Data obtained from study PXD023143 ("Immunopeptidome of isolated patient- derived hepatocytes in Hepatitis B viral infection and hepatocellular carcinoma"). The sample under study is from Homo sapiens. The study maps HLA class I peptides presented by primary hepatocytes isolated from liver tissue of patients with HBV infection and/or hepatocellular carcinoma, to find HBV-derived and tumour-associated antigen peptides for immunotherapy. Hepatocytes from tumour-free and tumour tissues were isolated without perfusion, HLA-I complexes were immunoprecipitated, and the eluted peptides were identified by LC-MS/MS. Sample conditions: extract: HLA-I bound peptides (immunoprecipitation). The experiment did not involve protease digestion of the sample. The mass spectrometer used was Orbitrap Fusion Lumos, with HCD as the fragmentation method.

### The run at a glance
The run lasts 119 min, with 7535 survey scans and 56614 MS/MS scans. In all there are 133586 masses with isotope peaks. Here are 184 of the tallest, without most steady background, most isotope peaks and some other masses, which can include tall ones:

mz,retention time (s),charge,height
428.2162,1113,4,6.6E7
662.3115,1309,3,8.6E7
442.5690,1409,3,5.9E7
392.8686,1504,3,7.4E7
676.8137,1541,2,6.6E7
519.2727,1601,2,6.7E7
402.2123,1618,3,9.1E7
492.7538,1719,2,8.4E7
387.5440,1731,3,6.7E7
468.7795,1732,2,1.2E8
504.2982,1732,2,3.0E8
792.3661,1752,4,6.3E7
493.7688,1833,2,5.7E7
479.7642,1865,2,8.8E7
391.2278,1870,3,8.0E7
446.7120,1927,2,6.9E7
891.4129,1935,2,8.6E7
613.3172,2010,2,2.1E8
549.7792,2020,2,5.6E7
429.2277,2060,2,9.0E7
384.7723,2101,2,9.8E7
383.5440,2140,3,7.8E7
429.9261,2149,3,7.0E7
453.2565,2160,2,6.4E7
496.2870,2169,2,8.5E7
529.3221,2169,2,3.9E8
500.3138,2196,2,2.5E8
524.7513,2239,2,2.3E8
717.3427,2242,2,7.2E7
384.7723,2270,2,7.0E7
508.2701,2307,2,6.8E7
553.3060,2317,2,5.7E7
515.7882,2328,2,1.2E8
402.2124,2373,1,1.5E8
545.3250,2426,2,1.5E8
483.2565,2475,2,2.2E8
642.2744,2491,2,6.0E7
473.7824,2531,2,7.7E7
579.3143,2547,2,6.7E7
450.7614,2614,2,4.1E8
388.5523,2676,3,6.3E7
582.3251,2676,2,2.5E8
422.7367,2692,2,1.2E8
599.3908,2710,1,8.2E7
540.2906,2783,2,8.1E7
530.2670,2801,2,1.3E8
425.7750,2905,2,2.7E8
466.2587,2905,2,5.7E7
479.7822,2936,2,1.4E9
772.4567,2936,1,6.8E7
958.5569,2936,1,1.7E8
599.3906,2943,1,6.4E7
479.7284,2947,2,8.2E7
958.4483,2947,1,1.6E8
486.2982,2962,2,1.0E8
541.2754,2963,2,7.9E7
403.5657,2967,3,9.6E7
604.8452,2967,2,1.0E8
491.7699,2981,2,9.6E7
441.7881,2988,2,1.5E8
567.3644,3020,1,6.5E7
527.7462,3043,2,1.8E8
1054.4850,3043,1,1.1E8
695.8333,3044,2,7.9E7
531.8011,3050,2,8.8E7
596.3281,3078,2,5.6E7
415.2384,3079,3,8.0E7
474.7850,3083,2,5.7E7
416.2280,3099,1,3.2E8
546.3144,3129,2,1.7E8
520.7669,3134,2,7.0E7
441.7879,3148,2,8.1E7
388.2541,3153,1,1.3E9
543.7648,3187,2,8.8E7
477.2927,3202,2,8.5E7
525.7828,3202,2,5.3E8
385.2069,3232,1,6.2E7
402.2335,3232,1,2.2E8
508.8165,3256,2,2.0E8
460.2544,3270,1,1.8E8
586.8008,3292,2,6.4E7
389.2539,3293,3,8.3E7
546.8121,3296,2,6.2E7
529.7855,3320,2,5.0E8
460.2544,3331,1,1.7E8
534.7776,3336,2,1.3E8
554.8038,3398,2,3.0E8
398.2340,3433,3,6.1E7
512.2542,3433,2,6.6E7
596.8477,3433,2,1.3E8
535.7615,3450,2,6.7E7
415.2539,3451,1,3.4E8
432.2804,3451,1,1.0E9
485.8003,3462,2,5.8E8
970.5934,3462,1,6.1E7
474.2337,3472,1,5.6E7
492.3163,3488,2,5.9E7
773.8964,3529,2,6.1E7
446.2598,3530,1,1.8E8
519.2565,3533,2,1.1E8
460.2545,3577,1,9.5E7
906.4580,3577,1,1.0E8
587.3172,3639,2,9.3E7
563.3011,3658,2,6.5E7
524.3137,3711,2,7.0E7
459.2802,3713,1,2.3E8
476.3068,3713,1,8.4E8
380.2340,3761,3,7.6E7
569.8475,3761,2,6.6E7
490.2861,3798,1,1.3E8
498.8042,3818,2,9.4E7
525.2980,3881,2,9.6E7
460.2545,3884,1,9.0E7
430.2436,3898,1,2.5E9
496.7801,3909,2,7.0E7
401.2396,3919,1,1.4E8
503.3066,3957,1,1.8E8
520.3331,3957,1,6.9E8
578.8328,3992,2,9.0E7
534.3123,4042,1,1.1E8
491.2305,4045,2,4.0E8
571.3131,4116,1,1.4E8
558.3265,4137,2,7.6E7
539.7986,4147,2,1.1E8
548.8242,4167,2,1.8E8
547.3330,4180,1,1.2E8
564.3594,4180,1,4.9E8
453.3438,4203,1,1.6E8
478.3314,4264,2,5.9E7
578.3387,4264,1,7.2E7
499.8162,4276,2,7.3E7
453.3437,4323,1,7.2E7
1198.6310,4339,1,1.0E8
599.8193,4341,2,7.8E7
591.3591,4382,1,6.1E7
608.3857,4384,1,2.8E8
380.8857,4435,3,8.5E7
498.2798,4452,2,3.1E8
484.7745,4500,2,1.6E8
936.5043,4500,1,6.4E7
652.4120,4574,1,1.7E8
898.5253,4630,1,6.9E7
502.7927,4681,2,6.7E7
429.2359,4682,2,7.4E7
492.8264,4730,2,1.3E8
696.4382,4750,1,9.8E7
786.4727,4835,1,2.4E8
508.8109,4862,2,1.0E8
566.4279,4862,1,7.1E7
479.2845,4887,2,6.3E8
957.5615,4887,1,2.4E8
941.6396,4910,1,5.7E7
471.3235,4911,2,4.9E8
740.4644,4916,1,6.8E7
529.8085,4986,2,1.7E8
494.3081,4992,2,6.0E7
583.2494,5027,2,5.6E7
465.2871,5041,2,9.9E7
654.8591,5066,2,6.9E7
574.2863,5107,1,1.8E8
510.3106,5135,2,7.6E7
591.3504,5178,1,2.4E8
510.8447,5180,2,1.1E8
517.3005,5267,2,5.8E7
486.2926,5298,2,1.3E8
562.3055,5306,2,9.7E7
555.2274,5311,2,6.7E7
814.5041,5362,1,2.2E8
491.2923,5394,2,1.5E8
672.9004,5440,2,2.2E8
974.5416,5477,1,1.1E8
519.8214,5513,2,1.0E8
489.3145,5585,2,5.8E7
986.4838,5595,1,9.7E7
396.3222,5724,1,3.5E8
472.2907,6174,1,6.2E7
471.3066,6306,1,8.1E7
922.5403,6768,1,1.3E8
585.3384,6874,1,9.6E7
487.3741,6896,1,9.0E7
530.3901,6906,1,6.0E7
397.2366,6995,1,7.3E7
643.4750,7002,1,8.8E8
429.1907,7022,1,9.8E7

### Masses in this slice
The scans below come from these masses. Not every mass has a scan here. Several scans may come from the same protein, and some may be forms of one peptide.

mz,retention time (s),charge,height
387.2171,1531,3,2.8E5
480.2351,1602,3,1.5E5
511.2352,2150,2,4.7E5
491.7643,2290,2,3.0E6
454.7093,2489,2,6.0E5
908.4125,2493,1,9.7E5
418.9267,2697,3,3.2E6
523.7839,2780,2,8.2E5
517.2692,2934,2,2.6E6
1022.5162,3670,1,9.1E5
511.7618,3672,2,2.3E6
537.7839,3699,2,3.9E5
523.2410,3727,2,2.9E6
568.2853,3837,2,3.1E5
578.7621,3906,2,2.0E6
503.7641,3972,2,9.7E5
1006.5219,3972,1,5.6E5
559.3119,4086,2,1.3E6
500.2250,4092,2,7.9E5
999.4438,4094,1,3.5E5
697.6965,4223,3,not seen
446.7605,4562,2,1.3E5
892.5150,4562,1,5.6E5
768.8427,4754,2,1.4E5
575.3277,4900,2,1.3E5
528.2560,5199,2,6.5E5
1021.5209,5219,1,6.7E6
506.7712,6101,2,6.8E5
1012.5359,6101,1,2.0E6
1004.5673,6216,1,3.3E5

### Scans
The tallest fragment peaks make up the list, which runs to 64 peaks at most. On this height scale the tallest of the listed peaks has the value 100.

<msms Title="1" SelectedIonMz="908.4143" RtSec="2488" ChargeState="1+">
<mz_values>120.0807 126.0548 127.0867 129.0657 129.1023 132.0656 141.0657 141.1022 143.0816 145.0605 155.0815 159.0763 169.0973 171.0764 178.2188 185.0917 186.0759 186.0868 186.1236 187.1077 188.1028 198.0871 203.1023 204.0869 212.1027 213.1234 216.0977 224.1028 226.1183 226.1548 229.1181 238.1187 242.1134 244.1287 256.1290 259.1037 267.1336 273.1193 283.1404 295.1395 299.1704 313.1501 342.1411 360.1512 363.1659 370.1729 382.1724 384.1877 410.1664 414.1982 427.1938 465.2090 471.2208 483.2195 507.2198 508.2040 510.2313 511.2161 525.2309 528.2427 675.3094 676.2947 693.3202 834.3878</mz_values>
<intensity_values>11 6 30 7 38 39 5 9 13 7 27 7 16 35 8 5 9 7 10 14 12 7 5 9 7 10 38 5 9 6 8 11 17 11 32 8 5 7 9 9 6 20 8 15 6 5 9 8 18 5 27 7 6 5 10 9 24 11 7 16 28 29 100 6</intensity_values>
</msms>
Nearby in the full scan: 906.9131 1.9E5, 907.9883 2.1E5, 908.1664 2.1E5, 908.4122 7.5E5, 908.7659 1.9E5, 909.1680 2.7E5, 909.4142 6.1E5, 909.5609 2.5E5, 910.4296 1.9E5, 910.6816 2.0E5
Fragment assignments: 267.1336 (y2 +TF) | 525.2309 (y5 +SGN) | 693.3202 (y7 +PA) | 216.0977 (b2 +SQ) | 313.1501 (b3 +P) | 384.1877 (b4 +A) | 471.2208 (b5 +S) | 528.2427 (b6 +G) | 363.1659 (y3-H2O) | 507.2198 (y5-H2O) | 508.2040 (y5-NH3) | 675.3094 (y7-H2O) | 676.2947 (y7-NH3) | 510.2313 (b6-H2O) | 511.2161 (b6-NH3) | 188.1028 (a2) | 238.1187 (int(PAS-H2O)) | 256.1290 (int(PAS)) | 259.1037 (int(SGN)) | 273.1193 (int(GNT)) | 360.1512 (int(SGNT)) | 427.1938 (int(PASGN)) | 120.0807 (Imm-F)
Top candidate: SQPASGNTF (99%)
Source protein: Ubiquitin-associated protein 2-like (UBAP2L, Q14157)

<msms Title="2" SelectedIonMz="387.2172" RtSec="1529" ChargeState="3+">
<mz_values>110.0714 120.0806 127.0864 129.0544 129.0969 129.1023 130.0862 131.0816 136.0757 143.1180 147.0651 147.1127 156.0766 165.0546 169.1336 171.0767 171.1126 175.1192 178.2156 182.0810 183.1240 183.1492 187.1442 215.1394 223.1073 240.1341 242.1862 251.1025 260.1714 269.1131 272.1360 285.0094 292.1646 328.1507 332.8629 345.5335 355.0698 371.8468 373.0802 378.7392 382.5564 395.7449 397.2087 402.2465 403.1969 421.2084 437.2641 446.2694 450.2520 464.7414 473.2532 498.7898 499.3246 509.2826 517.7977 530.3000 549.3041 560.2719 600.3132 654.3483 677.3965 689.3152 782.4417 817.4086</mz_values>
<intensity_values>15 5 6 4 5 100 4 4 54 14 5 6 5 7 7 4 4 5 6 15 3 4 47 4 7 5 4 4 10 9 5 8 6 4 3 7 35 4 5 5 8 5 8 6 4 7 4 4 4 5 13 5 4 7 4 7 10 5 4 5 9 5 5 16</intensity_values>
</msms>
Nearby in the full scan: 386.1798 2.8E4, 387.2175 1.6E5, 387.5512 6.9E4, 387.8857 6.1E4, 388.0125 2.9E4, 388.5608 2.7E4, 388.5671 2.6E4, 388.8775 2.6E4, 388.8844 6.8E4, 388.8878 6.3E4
Fragment assignments: 182.0810 (y1 +Y) | 269.1131 (y2 +S) | 397.2087 (y3 +K) | 560.2719 (y4 +Y) | 689.3152 (y5 +E) | 817.4086 (y6 +K) | 473.2532 (y7++ +K) | 215.1394 (b2 +TL) | 446.2694 (b7++) | 251.1025 (y2-H2O) | 464.7414 (y7-NH3++) | 437.2641 (b7-H2O++) | 187.1442 (a2) | 403.1969 (int(KEY-H2O)) | 421.2084 (int(KEY)) | 499.3246 (int(LKKE)) | 549.3041 (int(KKEY)) | 136.0757 (Imm-Y)
Top candidate: TLKKEYKSY (99%)
Source protein: Ribosomal L1 domain-containing protein 1 (RSL1D1, O76021)

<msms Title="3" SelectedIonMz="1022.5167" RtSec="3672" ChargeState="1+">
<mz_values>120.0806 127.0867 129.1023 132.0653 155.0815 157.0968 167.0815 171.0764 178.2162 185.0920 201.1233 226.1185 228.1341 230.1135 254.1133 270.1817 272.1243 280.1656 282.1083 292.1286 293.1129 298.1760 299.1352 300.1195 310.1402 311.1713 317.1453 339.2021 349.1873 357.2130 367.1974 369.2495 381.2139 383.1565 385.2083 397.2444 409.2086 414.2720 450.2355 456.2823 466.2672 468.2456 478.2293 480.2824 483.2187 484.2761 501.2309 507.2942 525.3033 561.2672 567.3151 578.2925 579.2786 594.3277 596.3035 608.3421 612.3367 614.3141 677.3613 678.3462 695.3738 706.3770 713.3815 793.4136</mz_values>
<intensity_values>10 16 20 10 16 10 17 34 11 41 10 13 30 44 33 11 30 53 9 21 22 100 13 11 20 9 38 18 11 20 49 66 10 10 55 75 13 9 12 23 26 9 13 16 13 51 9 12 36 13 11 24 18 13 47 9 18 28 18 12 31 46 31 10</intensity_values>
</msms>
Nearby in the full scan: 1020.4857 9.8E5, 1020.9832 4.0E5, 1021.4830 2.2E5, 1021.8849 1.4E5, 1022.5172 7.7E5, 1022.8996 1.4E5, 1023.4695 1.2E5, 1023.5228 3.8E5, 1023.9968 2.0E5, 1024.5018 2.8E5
Fragment assignments: 310.1402 (y2 +QY) | 409.2086 (y3 +V) | 706.3770 (y6 +PSL) | 793.4136 (y7 +S) | 230.1135 (b2 +TQ) | 317.1453 (b3 +S) | 501.2309 (b5 +PS) | 614.3141 (b6 +L) | 713.3815 (b7 +V) | 292.1286 (y2-H2O) | 483.2187 (b5-H2O) | 596.3035 (b6-H2O) | 695.3738 (b7-H2O) | 254.1133 (int(SPS-H2O)) | 272.1243 (int(SPS)) | 280.1656 (int(PSL-H2O)) | 298.1760 (int(PSL)) | 385.2083 (int(SPSL)) | 397.2444 (int(PSLV)) | 525.3033 (int(PSLVQ))
Top candidate: TQSPSLVQY (99%)
Source protein: Ubiquitin-associated protein 2-like (UBAP2L, Q14157)

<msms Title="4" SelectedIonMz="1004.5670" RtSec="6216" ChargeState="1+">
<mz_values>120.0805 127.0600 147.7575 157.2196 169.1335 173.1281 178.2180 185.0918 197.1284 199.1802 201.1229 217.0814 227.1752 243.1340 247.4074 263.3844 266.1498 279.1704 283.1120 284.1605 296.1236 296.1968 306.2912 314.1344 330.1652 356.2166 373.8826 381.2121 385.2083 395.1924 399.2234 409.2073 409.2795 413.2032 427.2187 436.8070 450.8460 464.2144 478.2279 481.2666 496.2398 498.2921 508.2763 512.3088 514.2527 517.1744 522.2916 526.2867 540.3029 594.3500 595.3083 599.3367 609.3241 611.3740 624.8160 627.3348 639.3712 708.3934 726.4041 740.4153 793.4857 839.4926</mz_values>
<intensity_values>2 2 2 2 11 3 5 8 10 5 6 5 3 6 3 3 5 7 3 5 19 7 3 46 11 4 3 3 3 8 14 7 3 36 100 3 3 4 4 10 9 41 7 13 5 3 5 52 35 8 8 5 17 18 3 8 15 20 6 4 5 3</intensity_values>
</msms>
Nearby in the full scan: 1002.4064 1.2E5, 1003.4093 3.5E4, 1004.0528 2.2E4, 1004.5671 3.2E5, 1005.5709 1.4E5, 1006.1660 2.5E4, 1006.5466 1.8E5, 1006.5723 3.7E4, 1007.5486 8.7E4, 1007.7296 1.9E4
Fragment assignments: 279.1704 (y2 +LF) | 197.1284 (b2 +VP) | 284.1605 (b3 +S) | 413.2032 (b4 +E) | 526.2867 (b5 +L) | 639.3712 (b6 +I) | 726.4041 (b7 +S) | 839.4926 (b8 +L) | 395.1924 (b4-H2O) | 508.2763 (b5-H2O) | 708.3934 (b7-H2O) | 169.1335 (a2) | 385.2083 (a4) | 498.2921 (a5) | 611.3740 (a6) | 296.1236 (int(PSE-H2O)) | 314.1344 (int(PSE)) | 330.1652 (int(SEL)) | 356.2166 (int(ELI)) | 427.2187 (int(PSEL)) | 540.3029 (int(PSELI)) | 627.3348 (int(PSELIS)) | 120.0805 (Imm-F)
Top candidate: VPSELISLF (99%)
Source protein: Armadillo repeat-containing X-linked protein 1 (ARMCX1, Q9P291)

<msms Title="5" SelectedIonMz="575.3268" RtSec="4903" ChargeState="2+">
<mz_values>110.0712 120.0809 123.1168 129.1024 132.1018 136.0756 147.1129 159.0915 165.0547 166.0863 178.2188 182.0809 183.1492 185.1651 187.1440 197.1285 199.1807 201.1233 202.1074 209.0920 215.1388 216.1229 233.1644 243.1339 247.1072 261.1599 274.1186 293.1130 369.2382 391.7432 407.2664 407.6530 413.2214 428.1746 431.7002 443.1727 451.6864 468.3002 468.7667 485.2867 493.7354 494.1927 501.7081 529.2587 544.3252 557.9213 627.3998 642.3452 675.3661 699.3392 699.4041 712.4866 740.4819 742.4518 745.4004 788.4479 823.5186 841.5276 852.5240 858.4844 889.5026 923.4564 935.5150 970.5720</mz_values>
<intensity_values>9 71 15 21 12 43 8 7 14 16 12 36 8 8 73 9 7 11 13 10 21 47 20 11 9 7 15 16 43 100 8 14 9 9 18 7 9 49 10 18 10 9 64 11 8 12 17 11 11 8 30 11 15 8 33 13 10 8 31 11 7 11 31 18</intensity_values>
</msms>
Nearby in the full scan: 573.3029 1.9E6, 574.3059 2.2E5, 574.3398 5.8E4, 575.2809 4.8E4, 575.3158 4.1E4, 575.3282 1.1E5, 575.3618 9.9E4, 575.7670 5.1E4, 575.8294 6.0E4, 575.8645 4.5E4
Fragment assignments: 147.1129 (y1 +K) | 407.2664 (y3 +IF) | 544.3252 (y4 +H) | 675.3661 (y5 +M) | 788.4479 (y6 +I) | 935.5150 (y7 +F) | 215.1388 (b2 +TI) | 129.1024 (y1-H2O) | 197.1285 (b2-H2O) | 187.1440 (a2) | 529.2587 (int(FIMH)) | 110.0712 (Imm-H) | 120.0809 (Imm-F)
Top candidate: TIFIMHIFK (95%)
Source protein: Signal peptide peptidase (HM13, Q8TCT9)

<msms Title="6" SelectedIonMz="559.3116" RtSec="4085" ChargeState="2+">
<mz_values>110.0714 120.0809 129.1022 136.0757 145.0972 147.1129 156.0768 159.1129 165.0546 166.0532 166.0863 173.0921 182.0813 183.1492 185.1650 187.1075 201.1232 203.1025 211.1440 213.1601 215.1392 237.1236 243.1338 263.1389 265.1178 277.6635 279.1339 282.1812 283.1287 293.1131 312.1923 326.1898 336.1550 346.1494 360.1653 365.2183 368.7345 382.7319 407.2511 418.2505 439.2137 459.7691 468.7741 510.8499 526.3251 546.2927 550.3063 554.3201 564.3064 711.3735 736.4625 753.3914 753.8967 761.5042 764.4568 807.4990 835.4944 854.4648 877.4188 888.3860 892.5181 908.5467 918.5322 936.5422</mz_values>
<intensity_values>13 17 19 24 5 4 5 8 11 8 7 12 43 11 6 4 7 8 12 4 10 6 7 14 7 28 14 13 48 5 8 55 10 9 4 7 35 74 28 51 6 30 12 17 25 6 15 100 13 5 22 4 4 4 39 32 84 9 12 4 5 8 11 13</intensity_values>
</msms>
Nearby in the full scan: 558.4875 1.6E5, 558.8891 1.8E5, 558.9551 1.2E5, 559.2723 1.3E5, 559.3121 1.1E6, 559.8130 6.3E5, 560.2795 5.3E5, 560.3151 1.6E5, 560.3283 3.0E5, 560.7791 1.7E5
Fragment assignments: 182.0813 (y1 +Y) | 283.1287 (y2 +T) | 564.3064 (y5 +PLA) | 711.3735 (y6 +F) | 407.2511 (b3 +RIH) | 554.3201 (b4 +F) | 277.6635 (b4++) | 326.1898 (b5++ +P) | 764.4568 (b6 +L) | 382.7319 (b6++) | 835.4944 (b7 +A) | 418.2505 (b7++) | 936.5422 (b8 +T) | 468.7741 (b8++) | 265.1178 (y2-H2O) | 336.1550 (y3-H2O) | 546.2927 (y5-H2O) | 918.5322 (b8-H2O) | 459.7691 (b8-H2O++) | 526.3251 (a4) | 736.4625 (a6) | 807.4990 (a7) | 908.5467 (a8) | 550.3063 (precursor-H2O++) | 145.0972 (int(AT-CO)) | 173.0921 (int(AT)) | 183.1492 (int(PL-CO)) | 211.1440 (int(PL)) | 282.1812 (int(PLA)) | 110.0714 (Imm-H) | 120.0809 (Imm-F) | 136.0757 (Imm-Y)
Top candidate: RIHFPLATY (99%)
Source protein: Tubulin alpha-1B chain (TUBA1B, P68363) (or a close relative)

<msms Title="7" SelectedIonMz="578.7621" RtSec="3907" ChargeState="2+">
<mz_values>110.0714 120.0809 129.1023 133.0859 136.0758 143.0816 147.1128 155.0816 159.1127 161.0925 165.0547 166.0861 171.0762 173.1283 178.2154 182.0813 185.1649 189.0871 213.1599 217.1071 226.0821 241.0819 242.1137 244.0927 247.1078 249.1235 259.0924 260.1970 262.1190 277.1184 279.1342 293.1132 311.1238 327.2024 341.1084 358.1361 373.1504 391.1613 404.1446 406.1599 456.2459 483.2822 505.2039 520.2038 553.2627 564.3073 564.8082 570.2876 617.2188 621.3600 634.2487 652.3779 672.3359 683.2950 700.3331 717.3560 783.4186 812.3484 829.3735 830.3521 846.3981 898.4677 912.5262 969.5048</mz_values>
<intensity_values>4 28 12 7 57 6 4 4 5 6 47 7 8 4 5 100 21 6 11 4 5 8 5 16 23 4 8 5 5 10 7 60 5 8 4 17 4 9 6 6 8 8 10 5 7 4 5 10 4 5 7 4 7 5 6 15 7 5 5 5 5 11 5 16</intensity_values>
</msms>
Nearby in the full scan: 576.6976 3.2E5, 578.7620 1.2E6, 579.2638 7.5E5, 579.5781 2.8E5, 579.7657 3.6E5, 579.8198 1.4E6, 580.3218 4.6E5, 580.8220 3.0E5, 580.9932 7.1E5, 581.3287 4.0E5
Fragment assignments: 182.0813 (y1 +Y) | 311.1238 (y2 +E) | 213.1599 (b2 +LV) | 327.2024 (b3 +N) | 456.2459 (b4 +E) | 570.2876 (b5 +N) | 717.3560 (b6 +F) | 846.3981 (b7 +E) | 293.1132 (y2-H2O) | 553.2627 (b5-NH3) | 700.3331 (b6-NH3) | 829.3735 (b7-NH3) | 185.1649 (a2) | 226.0821 (int(NE-H2O)) | 241.0819 (int(EE-H2O)) | 244.0927 (int(NE)) | 249.1235 (int(FE-CO)) | 259.0924 (int(EE)) | 262.1190 (int(NF)) | 277.1184 (int(FE)) | 358.1361 (int(NEN)) | 373.1504 (int(ENF-H2O)) | 391.1613 (int(ENF)) | 406.1599 (int(FEE)) | 505.2039 (int(NENF)) | 520.2038 (int(ENFE)) | 120.0809 (Imm-F) | 136.0758 (Imm-Y)
Top candidate: LVNENFEEY (99%)
Source protein: Retinol-binding protein 1 (RBP1, P09455)

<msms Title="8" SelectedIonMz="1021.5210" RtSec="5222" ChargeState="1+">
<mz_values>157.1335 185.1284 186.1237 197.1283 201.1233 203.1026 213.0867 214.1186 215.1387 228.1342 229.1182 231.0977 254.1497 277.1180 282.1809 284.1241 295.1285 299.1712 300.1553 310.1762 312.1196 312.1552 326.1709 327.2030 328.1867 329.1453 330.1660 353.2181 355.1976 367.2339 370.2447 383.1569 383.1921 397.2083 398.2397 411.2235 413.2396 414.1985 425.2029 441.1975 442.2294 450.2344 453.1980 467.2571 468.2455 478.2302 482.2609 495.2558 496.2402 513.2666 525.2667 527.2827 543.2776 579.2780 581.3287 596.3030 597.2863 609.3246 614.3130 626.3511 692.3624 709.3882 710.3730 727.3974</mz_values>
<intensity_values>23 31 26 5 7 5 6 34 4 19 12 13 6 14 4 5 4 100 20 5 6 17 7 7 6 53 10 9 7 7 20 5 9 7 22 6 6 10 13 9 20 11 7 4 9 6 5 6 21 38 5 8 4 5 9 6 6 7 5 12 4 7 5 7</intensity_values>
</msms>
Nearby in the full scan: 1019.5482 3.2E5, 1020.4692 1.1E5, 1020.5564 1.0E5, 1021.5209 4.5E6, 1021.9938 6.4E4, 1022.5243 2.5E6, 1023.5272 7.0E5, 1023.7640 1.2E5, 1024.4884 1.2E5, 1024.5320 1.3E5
Fragment assignments: 295.1285 (y2 +EF) | 185.1284 (b2 +AL) | 299.1712 (b3 +N) | 398.2397 (b4 +V) | 513.2666 (b5 +D) | 626.3511 (b6 +L) | 727.3974 (b7 +T) | 277.1180 (y2-H2O) | 495.2558 (b5-H2O) | 496.2402 (b5-NH3) | 609.3246 (b6-NH3) | 709.3882 (b7-H2O) | 710.3730 (b7-NH3) | 157.1335 (a2) | 370.2447 (a4) | 312.1552 (int(DLT-H2O)) | 327.2030 (int(LNV)) | 328.1867 (int(VDL)) | 329.1453 (int(NVD)) | 330.1660 (int(DLT)) | 442.2294 (int(LNVD))
Top candidate: ALNVDLTEF (99%)
Source protein: Tubulin alpha-1B chain (TUBA1B, P68363) (or a close relative)

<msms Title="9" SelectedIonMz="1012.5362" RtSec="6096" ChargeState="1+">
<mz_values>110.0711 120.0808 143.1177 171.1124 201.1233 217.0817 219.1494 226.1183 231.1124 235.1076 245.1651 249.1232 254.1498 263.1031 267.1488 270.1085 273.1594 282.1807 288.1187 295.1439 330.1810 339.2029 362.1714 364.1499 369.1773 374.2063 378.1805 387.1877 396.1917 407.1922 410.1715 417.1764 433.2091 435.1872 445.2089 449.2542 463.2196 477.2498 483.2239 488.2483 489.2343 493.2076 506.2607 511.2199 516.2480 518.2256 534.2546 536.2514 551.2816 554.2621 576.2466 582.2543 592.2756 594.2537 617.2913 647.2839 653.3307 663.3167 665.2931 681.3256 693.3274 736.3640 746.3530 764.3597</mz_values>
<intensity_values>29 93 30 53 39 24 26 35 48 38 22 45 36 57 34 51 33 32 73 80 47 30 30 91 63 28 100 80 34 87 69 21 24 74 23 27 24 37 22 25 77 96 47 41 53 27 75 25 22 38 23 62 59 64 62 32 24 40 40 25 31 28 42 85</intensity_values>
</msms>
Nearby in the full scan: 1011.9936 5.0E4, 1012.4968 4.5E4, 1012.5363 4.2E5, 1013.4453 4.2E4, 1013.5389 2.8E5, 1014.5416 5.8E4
Fragment assignments: 171.1124 (b2 +VA) | 387.1877 (b4 +TD) | 534.2546 (b5 +F) | 681.3256 (b6 +F) | 369.1773 (b4-H2O) | 516.2480 (b5-H2O) | 663.3167 (b6-H2O) | 764.3597 (b7-H2O) | 143.1177 (a2) | 506.2607 (a5) | 653.3307 (a6) | 270.1085 (int(ATD-H2O)) | 288.1187 (int(ATD)) | 364.1499 (int(TDF)) | 378.1805 (int(FFT-H2O)) | 396.1917 (int(FFT)) | 410.1715 (int(DFF)) | 435.1872 (int(ATDF)) | 511.2199 (int(TDFF)) | 120.0808 (Imm-F)
Top candidate: VATDFFTVL (90%)
Source protein: AP-5 complex subunit zeta-1 (AP5Z1, O43299)

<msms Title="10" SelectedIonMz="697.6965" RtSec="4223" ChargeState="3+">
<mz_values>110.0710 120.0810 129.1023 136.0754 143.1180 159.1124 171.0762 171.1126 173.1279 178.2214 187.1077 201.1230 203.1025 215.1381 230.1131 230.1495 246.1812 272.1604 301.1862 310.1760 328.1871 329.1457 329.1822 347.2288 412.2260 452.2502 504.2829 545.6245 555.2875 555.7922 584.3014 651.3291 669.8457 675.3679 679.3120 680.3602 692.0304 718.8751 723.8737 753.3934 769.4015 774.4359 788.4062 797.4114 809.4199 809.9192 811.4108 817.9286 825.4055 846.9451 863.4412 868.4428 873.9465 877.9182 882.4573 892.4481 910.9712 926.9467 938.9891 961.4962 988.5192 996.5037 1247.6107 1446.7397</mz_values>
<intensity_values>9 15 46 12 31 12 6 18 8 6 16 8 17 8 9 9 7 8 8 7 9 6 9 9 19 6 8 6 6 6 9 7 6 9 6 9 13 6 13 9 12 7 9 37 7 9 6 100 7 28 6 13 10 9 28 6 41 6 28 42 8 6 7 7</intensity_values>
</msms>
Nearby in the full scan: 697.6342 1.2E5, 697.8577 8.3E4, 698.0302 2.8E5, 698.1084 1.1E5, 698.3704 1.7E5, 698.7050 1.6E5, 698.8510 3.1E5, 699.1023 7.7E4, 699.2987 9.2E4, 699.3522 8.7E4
Fragment assignments: 555.2875 (y9++) | 718.8751 (y12++ +VID) | 769.4015 (y13++ +T) | 817.9286 (y14++ +P) | 882.4573 (y15++ +E) | 938.9891 (y16++ +L) | 996.5037 (y17++ +D) | 328.1871 (b3 +VDL) | 863.4412 (y7-H2O) | 809.4199 (y14-NH3++) | 310.1760 (b3-H2O) | 187.1077 (a2) | 136.0754 (Imm-Y) | 555.7922 (y9++ iso1) | 809.9192 (y14-NH3++ iso1)
Top candidate: VDLEPTVIDEVRTGTYRQ (90%)
Source protein: Tubulin alpha-1B chain (TUBA1B, P68363) (or a close relative)

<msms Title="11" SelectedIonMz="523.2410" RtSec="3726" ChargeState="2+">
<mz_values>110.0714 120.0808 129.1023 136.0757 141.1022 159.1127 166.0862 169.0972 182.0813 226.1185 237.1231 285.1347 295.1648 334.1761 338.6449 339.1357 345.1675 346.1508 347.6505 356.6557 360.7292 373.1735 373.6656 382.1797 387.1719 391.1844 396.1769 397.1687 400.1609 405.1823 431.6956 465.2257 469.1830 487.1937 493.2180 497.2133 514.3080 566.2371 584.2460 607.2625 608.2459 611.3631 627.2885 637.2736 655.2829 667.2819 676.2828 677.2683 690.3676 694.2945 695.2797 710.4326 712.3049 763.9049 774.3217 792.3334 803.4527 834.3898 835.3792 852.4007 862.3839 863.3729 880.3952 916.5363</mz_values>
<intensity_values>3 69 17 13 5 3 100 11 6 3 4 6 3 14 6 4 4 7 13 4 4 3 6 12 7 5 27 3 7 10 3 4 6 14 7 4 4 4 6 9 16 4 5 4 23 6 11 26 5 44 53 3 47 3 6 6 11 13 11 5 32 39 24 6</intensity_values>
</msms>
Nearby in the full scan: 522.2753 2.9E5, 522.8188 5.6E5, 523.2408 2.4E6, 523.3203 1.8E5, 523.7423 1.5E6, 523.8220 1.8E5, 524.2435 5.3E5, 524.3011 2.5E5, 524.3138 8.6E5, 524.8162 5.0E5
Fragment assignments: 166.0862 (y1 +F) | 237.1231 (y2 +A) | 334.1761 (y3 +P) | 226.1185 (b2 +QP) | 712.3049 (b6) | 356.6557 (b6++) | 405.1823 (b7++ +P) | 880.3952 (b8 +A) | 345.1675 (b3-H2O) | 346.1508 (b3-NH3) | 493.2180 (b4-NH3) | 607.2625 (b5-H2O) | 608.2459 (b5-NH3) | 694.2945 (b6-H2O) | 695.2797 (b6-NH3) | 347.6505 (b6-H2O++) | 792.3334 (b7-NH3) | 396.1769 (b7-H2O++) | 862.3839 (b8-H2O) | 863.3729 (b8-NH3) | 431.6956 (b8-H2O++) | 852.4007 (a8) | 141.1022 (int(PA-CO)) | 169.0972 (int(PA)) | 285.1347 (int(HF)) | 400.1609 (int(HFD)) | 487.1937 (int(HFDS)) | 497.2133 (int(PHFD)) | 584.2460 (int(PHFDS)) | 110.0714 (Imm-H) | 120.0808 (Imm-F)
Top candidate: QPHFDSPAF (99%)
Source protein: E3 ubiquitin/ISG15 ligase TRIM25 (TRIM25, Q14258)

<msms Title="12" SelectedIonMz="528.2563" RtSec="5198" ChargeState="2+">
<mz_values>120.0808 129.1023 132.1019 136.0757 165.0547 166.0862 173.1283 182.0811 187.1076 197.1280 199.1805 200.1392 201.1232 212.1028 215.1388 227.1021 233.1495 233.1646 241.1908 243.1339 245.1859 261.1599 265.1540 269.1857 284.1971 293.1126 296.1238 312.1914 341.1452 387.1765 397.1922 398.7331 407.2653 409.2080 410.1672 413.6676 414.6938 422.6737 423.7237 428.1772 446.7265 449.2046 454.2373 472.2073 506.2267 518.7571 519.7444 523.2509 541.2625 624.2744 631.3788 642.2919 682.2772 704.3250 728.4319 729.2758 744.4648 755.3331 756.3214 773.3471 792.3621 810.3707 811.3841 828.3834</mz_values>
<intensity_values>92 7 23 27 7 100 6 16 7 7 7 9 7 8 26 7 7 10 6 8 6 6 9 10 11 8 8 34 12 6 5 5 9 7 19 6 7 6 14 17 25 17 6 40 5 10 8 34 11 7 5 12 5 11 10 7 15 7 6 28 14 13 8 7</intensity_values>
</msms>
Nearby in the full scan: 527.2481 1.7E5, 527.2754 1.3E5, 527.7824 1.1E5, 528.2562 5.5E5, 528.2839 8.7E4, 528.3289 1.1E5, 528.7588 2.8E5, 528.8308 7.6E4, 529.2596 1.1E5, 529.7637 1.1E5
Fragment assignments: 166.0862 (y1 +F) | 265.1540 (y2 +V) | 212.1028 (b2 +NP) | 341.1452 (b3 +E) | 428.1772 (b4 +S) | 541.2625 (b5 +I) | 704.3250 (b6 +Y) | 410.1672 (b4-H2O) | 523.2509 (b5-H2O) | 773.3471 (b7-H2O) | 519.7444 (precursor-NH3++) | 173.1283 (int(SI-CO)) | 187.1076 (int(SV)) | 201.1232 (int(SI)) | 227.1021 (int(PE)) | 120.0808 (Imm-F) | 136.0757 (Imm-Y)
Top candidate: NPESIYSVF (99%)
Source protein: Superkiller complex protein 3 (SKIC3, Q6PGP7)

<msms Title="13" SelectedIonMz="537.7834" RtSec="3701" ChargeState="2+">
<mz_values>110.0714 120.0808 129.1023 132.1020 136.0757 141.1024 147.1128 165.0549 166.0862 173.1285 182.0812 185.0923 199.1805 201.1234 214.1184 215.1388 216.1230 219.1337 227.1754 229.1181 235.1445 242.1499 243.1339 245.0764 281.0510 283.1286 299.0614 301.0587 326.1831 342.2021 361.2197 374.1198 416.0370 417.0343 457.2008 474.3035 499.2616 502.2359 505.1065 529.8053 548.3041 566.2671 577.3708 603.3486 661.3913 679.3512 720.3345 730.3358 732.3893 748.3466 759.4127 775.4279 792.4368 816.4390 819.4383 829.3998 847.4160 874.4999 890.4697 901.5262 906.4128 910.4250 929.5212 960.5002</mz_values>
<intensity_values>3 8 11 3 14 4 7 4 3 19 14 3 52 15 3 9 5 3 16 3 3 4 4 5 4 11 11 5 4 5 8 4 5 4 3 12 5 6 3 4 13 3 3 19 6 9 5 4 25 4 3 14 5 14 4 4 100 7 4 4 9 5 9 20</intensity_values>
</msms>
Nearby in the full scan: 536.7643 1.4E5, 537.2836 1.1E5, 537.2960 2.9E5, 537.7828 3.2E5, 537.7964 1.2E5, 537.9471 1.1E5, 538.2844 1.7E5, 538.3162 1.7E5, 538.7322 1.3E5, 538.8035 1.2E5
Fragment assignments: 182.0812 (y1 +Y) | 283.1286 (y2 +T) | 201.1234 (b2 +SL) | 566.2671 (b5 +HNN) | 679.3512 (b6 +L) | 792.4368 (b7 +L) | 173.1285 (a2) | 110.0714 (Imm-H) | 136.0757 (Imm-Y)
Top candidate: SLHNNLLTY (99%)
Source protein: Leucine-rich repeat-containing protein 58 (LRRC58, Q96CX6)
Likely interfering peptide: LLDEEISRV/2 at m/z 537.30, with 227.1754 (b2) | 342.2021 (b3) | 361.2197 (y3) | 474.3035 (y4) | 603.3486 (y5) | 732.3893 (y6) | 847.4160 (y7) | 960.5002 (y8)

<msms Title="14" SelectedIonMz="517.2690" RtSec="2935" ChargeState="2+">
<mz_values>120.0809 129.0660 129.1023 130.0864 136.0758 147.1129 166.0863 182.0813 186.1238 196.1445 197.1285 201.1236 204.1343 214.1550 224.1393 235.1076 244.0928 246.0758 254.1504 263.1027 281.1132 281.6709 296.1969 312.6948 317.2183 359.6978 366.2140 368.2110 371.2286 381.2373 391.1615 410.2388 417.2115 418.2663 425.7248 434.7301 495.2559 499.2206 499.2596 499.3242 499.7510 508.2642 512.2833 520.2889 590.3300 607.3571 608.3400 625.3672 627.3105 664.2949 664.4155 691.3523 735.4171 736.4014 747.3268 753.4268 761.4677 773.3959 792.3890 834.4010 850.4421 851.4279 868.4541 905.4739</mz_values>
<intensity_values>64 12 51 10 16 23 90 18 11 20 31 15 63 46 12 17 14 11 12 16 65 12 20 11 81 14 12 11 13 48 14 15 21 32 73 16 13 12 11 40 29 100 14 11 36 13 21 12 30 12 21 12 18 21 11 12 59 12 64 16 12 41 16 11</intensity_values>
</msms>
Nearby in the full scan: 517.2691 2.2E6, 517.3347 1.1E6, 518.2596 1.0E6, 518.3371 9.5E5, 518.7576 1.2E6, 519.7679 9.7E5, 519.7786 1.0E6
Fragment assignments: 166.0863 (y1 +F) | 281.1132 (y2 +D) | 664.2949 (y6) | 792.3890 (y7 +K) | 905.4739 (y8 +I) | 625.3672 (b6) | 753.4268 (b7 +Q) | 868.4541 (b8 +D) | 434.7301 (b8++) | 263.1027 (y2-H2O) | 391.1615 (y3-H2O) | 224.1393 (b2-H2O) | 410.2388 (b4-NH3) | 254.1504 (b5-NH3++) | 607.3571 (b6-H2O) | 608.3400 (b6-NH3) | 735.4171 (b7-H2O) | 736.4014 (b7-NH3) | 368.2110 (b7-H2O++) | 850.4421 (b8-H2O) | 851.4279 (b8-NH3) | 425.7248 (b8-H2O++) | 214.1550 (a2) | 508.2642 (precursor-H2O++) | 186.1238 (int(KG)) | 244.0928 (int(QD)) | 120.0809 (Imm-F)
Top candidate: QIKGPTQDF (99%)
Source protein: Pregnancy zone protein (PZP, P20742)

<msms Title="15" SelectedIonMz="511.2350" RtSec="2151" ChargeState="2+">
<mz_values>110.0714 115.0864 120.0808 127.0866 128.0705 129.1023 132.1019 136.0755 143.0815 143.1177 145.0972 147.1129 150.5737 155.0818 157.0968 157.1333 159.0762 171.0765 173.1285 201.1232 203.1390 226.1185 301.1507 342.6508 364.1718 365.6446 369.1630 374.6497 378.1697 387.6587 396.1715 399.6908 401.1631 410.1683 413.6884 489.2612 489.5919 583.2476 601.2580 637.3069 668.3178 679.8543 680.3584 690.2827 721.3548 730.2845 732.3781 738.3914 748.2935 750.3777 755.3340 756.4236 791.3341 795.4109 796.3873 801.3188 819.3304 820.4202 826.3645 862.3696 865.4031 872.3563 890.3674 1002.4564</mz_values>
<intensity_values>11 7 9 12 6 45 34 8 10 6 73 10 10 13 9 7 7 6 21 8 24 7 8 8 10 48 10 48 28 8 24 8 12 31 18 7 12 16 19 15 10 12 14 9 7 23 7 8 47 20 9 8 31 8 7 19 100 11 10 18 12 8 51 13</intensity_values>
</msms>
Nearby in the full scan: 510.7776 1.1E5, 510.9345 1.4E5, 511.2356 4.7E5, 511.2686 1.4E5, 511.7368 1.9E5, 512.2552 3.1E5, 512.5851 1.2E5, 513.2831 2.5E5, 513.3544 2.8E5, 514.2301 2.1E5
Fragment assignments: 132.1019 (y1 +L) | 203.1390 (y2 +A) | 601.2580 (b5) | 748.2935 (b6 +M[Oxidation]) | 374.6497 (b6++) | 819.3304 (b7 +A) | 410.1683 (b7++) | 890.3674 (b8 +A) | 583.2476 (b5-H2O) | 730.2845 (b6-H2O) | 365.6446 (b6-H2O++) | 755.3340 (b7-CH4SO) | 801.3188 (b7-H2O) | 401.1631 (b7-H2O++) | 826.3645 (b8-CH4SO) | 872.3563 (b8-H2O) | 791.3341 (a7) | 862.3696 (a8) | 115.0864 (int(AA-CO)) | 143.0815 (int(AA))
Top candidate: EAREDM[Oxidation]AAL (99%)
Source protein: Tubulin alpha-1B chain (TUBA1B, P68363) (or a close relative)

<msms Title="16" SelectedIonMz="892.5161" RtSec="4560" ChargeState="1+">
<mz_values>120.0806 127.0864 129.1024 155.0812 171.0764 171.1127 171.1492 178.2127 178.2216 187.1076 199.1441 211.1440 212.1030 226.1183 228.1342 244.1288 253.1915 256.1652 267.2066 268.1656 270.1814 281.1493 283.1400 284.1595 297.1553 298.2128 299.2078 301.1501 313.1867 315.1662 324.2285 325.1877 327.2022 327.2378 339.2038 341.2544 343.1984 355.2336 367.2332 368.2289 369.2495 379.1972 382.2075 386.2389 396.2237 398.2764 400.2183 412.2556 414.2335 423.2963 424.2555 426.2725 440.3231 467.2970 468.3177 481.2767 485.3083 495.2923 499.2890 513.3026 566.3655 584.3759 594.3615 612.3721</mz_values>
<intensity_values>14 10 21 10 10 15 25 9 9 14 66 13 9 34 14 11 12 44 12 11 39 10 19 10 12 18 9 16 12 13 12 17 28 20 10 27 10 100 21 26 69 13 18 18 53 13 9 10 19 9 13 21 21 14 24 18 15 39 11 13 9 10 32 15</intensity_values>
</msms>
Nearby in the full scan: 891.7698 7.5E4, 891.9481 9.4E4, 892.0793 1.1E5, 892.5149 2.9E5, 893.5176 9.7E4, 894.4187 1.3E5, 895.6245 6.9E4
Fragment assignments: 281.1493 (y2 +VY) | 199.1441 (b2 +VV) | 298.2128 (b3 +V) | 355.2336 (b4 +G) | 468.3177 (b5 +I) | 612.3721 (b7 +GS) | 594.3615 (b7-H2O) | 171.1492 (a2) | 327.2378 (a4) | 440.3231 (a5) | 584.3759 (a7) | 226.1183 (int(GSV-H2O)) | 228.1342 (int(GIG)) | 244.1288 (int(GSV)) | 256.1652 (int(VVG)) | 270.1814 (int(VGI)) | 315.1662 (int(GIGS)) | 327.2022 (int(VGIG)) | 369.2495 (int(VVGI))
Top candidate: VVVGIGSVY (99%)
Source protein: Alkaline ceramidase 2 (ACER2, Q5QJU3)

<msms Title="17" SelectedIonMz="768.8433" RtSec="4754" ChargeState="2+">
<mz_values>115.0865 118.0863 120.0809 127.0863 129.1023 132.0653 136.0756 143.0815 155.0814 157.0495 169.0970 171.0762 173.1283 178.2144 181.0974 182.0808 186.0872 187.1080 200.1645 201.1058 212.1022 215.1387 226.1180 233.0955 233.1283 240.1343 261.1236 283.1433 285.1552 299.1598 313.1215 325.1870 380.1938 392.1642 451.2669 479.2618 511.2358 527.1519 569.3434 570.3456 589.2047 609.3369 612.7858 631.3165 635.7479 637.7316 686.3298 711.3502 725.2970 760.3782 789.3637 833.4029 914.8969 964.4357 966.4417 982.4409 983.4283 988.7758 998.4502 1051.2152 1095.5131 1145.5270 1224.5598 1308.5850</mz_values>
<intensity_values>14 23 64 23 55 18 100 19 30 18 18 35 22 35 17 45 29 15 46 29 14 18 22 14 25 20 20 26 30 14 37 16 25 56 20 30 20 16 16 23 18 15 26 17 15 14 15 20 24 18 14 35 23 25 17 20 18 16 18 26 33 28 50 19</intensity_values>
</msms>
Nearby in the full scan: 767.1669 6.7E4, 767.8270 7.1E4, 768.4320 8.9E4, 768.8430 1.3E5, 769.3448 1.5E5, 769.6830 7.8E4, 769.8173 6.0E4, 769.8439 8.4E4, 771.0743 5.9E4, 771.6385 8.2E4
Fragment assignments: 182.0808 (y1 +Y) | 313.1215 (y2 +M) | 998.4502 (y8) | 1145.5270 (y9 +F) | 1308.5850 (y10 +Y) | 392.1642 (b3 +MPY) | 725.2970 (b6 +FGE) | 982.4409 (b8 +KE) | 1095.5131 (b9 +I) | 1224.5598 (b10 +E) | 612.7858 (b10++) | 201.1058 (a2) | 120.0809 (Imm-F) | 136.0756 (Imm-Y)
Top candidate: MPYFGEKEIEMY (99%)
Source protein: Unconventional myosin-Ie (MYO1E, Q12965)

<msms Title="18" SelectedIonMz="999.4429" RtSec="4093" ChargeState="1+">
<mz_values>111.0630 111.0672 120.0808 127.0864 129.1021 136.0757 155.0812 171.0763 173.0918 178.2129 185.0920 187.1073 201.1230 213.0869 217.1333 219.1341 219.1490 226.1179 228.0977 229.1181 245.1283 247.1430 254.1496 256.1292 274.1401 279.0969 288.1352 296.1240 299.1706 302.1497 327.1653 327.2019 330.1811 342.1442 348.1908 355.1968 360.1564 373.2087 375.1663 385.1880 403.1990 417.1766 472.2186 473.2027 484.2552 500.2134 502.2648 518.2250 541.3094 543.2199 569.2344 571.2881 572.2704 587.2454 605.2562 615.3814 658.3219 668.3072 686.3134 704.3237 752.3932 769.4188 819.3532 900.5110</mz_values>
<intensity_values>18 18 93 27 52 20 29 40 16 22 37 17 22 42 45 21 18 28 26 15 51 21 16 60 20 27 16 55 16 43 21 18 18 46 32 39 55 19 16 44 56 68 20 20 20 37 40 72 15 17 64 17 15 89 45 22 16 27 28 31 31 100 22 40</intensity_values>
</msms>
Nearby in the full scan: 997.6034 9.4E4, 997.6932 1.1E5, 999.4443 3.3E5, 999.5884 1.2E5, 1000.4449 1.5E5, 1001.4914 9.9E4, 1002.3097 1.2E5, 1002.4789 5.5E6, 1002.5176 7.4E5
Fragment assignments: 296.1240 (y2 +NY) | 213.0869 (b2 +DP) | 360.1564 (b3 +F) | 417.1766 (b4 +G) | 518.2250 (b5 +T) | 605.2562 (b6 +S) | 704.3237 (b7 +V) | 500.2134 (b5-H2O) | 587.2454 (b6-H2O) | 686.3134 (b7-H2O) | 185.0920 (a2) | 302.1497 (int(PFG)) | 403.1990 (int(PFGT)) | 120.0808 (Imm-F) | 136.0757 (Imm-Y)
Top candidate: DPFGTSVNY (99%)
Source protein: tRNA (guanine(27)-N(2))-dimethyltransferase (TRMT1L, Q7Z2T5)

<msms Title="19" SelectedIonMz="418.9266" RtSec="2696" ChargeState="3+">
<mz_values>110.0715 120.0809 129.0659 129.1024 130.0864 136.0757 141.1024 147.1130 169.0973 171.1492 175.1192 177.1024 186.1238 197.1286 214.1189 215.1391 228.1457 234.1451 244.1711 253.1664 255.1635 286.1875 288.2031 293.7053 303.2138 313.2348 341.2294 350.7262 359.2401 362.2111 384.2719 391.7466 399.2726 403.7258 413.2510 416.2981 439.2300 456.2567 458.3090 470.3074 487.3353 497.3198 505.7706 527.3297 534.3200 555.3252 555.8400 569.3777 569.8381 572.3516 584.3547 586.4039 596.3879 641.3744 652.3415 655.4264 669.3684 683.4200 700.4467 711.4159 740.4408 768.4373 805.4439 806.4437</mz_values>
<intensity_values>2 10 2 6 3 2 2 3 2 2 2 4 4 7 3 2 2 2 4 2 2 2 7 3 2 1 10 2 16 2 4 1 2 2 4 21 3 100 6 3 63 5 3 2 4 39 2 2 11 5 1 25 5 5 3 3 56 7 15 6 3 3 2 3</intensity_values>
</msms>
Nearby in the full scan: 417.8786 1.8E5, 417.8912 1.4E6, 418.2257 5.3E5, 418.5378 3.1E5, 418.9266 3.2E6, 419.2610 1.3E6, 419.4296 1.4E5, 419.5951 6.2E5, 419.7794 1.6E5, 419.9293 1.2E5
Fragment assignments: 147.1130 (y1 +K) | 303.2138 (y2 +R) | 416.2981 (y3 +L) | 487.3353 (y4 +A) | 244.1711 (y4++) | 586.4039 (y5 +V) | 293.7053 (y5++) | 700.4467 (y6 +N) | 350.7262 (y6++) | 228.1457 (b2 +RA) | 341.2294 (b3 +L) | 456.2567 (b4 +D) | 555.3252 (b5 +V) | 669.3684 (b6 +N) | 768.4373 (b7 +V) | 129.1024 (y1-H2O) | 130.0864 (y1-NH3) | 286.1875 (y2-NH3) | 399.2726 (y3-NH3) | 470.3074 (y4-NH3) | 569.3777 (y5-NH3) | 683.4200 (y6-NH3) | 391.7466 (y7-NH3++) | 439.2300 (b4-NH3) | 652.3415 (b6-NH3) | 313.2348 (a3) | 527.3297 (a5) | 641.3744 (a6) | 740.4408 (a7) | 413.2510 (precursor-NH3+++) | 186.1238 (int(VN-CO)) | 214.1189 (int(VN))
Top candidate: RALDVNVALRK (99%)
Source protein: Retinol-binding protein 1 (RBP1, P09455)

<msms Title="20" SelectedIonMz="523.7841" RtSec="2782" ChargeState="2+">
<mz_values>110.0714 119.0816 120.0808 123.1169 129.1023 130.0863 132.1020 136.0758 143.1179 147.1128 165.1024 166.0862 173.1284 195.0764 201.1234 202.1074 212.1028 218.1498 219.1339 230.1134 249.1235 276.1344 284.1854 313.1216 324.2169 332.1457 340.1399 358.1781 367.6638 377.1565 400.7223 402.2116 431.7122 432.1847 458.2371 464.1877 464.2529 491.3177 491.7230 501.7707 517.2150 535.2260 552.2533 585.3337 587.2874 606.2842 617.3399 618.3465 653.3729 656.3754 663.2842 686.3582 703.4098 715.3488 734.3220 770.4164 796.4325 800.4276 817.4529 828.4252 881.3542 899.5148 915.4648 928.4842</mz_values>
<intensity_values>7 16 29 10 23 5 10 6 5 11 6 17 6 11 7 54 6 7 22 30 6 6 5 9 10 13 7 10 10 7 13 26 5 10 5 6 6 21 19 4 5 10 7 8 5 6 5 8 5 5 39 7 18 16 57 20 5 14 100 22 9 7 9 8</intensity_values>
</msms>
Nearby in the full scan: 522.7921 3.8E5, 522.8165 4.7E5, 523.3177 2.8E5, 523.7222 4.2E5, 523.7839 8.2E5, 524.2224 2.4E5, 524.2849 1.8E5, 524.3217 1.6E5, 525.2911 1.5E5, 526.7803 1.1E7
Fragment assignments: 132.1020 (y1 +L) | 219.1339 (y2 +S) | 703.4098 (y6) | 817.4529 (y7 +N) | 230.1134 (b2 +TQ) | 587.2874 (b5 +NSR) | 715.3488 (b6 +Q) | 358.1781 (b6++) | 828.4252 (b7 +L) | 915.4648 (b8 +S) | 458.2371 (b8++) | 201.1234 (y2-H2O) | 800.4276 (y7-NH3) | 928.4842 (y8-NH3) | 464.2529 (y8-H2O++) | 212.1028 (b2-H2O)
Top candidate: TQNSRQLSL (99%)
Source protein: AP-5 complex subunit zeta-1 (AP5Z1, O43299)

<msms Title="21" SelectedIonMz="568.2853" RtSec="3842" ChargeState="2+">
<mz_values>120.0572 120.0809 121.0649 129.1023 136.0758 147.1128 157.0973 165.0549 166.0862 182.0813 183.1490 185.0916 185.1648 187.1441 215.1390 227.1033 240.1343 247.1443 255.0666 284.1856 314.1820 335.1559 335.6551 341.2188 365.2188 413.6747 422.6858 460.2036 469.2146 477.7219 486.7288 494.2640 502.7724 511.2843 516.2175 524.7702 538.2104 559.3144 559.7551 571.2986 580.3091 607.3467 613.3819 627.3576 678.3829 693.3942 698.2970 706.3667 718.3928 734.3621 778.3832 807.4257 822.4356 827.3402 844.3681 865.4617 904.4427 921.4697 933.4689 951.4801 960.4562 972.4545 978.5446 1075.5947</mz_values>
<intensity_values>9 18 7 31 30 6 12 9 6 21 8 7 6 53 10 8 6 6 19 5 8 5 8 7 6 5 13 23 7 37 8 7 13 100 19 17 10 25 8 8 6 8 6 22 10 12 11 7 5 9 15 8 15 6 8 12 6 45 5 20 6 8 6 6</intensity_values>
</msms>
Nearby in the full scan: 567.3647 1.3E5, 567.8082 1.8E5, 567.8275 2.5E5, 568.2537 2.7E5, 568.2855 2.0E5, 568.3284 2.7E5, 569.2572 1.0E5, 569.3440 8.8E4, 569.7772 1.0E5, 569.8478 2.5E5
Fragment assignments: 182.0813 (y1 +Y) | 580.3091 (y4 +RLE) | 693.3942 (y5 +L) | 822.4356 (y6 +E) | 951.4801 (y7 +E) | 524.7702 (y8++ +P) | 185.0916 (b2 +SP) | 933.4689 (y7-H2O) | 157.0973 (a2) | 136.0758 (Imm-Y)
Top candidate: SPEELRLEY (99%)
Source protein: Nucleoporin NUP42 (NUP42, O15504)

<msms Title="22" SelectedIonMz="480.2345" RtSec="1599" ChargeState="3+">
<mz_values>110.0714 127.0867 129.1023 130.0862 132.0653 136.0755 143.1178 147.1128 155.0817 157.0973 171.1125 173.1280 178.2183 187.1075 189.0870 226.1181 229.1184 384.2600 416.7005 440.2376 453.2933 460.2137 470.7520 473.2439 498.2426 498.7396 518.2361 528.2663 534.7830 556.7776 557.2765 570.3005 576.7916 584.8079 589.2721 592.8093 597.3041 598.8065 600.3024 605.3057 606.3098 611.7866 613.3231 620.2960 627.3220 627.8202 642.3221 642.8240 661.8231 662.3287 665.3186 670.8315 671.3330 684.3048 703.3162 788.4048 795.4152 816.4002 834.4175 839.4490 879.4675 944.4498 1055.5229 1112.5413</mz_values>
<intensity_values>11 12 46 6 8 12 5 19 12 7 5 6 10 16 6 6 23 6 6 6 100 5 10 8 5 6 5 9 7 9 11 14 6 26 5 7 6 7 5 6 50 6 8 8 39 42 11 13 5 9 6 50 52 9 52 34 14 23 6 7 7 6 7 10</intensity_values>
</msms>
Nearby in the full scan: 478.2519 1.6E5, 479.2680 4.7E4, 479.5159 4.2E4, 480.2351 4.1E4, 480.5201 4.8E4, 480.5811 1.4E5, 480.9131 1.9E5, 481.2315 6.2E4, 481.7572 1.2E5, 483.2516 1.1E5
Fragment assignments: none made
Top candidate: no confident match

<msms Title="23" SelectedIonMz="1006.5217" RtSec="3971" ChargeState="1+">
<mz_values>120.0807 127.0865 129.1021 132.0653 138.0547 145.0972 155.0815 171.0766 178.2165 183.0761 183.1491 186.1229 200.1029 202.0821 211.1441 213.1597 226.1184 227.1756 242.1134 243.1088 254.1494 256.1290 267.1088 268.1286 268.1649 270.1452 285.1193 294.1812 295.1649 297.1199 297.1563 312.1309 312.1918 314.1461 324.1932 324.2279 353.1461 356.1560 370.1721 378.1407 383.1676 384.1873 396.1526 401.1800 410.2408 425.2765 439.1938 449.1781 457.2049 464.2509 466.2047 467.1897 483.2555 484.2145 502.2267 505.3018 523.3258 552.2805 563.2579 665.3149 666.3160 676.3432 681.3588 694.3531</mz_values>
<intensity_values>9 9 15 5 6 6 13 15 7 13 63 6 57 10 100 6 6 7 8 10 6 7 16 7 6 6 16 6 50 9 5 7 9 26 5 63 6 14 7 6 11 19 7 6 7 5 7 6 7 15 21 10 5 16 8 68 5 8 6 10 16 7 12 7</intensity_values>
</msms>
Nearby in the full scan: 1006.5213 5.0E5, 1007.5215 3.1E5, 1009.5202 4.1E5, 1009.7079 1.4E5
Fragment assignments: 295.1649 (y2 +LY) | 505.3018 (y4 +PI) | 200.1029 (b2 +AQ) | 314.1461 (b3 +N) | 401.1800 (b4 +S) | 502.2267 (b5 +T) | 383.1676 (b4-H2O) | 484.2145 (b5-H2O) | 694.3531 (b7-H2O) | 294.1812 (int(TPI-H2O)) | 312.1918 (int(TPI)) | 324.2279 (int(PIL)) | 425.2765 (int(TPIL))
Top candidate: AQNSTPILY (99%)
Source protein: Schlafen family member 11 (SLFN11, Q7Z7L1) (or a close relative)

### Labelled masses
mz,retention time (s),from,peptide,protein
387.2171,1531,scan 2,TLKKEYKSY,RSL1D1
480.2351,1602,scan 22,not assigned,-
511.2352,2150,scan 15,EAREDM[Oxidation]AAL,TUBA1B (or a close relative)
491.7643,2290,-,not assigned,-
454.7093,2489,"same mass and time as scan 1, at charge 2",SQPASGNTF,UBAP2L
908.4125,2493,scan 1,SQPASGNTF,UBAP2L
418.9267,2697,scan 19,RALDVNVALRK,RBP1
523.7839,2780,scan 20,TQNSRQLSL,AP5Z1
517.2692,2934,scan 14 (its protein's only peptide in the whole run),QIKGPTQDF,PZP (rests on one peptide)
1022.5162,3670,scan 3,TQSPSLVQY,UBAP2L
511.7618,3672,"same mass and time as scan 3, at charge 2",TQSPSLVQY,UBAP2L
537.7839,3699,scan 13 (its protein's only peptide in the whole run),SLHNNLLTY,LRRC58 (rests on one peptide)
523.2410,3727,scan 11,QPHFDSPAF,TRIM25
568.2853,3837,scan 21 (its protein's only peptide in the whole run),SPEELRLEY,NUP42 (rests on one peptide)
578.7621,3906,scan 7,LVNENFEEY,RBP1
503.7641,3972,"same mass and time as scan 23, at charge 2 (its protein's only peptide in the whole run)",AQNSTPILY,SLFN11 (or a close relative) (rests on one peptide)
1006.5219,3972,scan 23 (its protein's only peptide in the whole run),AQNSTPILY,SLFN11 (or a close relative) (rests on one peptide)
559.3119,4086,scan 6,RIHFPLATY,TUBA1B (or a close relative)
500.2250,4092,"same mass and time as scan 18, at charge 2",DPFGTSVNY,TRMT1L
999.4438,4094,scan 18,DPFGTSVNY,TRMT1L
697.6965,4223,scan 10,VDLEPTVIDEVRTGTYRQ,TUBA1B (or a close relative)
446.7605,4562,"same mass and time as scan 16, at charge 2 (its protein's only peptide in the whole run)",VVVGIGSVY,ACER2 (rests on one peptide)
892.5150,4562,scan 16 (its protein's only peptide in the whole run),VVVGIGSVY,ACER2 (rests on one peptide)
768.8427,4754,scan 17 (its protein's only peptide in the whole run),MPYFGEKEIEMY,MYO1E (rests on one peptide)
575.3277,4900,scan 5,TIFIMHIFK,HM13
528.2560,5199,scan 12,NPESIYSVF,SKIC3
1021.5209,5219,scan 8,ALNVDLTEF,TUBA1B (or a close relative)
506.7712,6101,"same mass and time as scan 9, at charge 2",VATDFFTVL,AP5Z1
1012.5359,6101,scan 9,VATDFFTVL,AP5Z1
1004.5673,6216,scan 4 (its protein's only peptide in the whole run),VPSELISLF,ARMCX1 (rests on one peptide)

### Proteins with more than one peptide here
- Scans 1 and 3: 2 peptides of Ubiquitin-associated protein 2-like (UBAP2L, Q14157). These scans cover residues 325-333 and 396-404 of its 1087 residues.
- Scans 6, 8, 10 and 15: 4 peptides of Tubulin alpha-1B chain (TUBA1B, P68363). These scans cover residues 68-85, 247-255, 264-272 and 420-428 of its 451 residues. Each could also come from a close relative.
- Scans 7 and 19: 2 peptides of Retinol-binding protein 1 (RBP1, P09455). These scans cover residues 12-20 and 22-32 of its 135 residues.
- Scans 9 and 20: 2 peptides of AP-5 complex subunit zeta-1 (AP5Z1, O43299). These scans cover residues 106-114 and 218-226 of its 807 residues.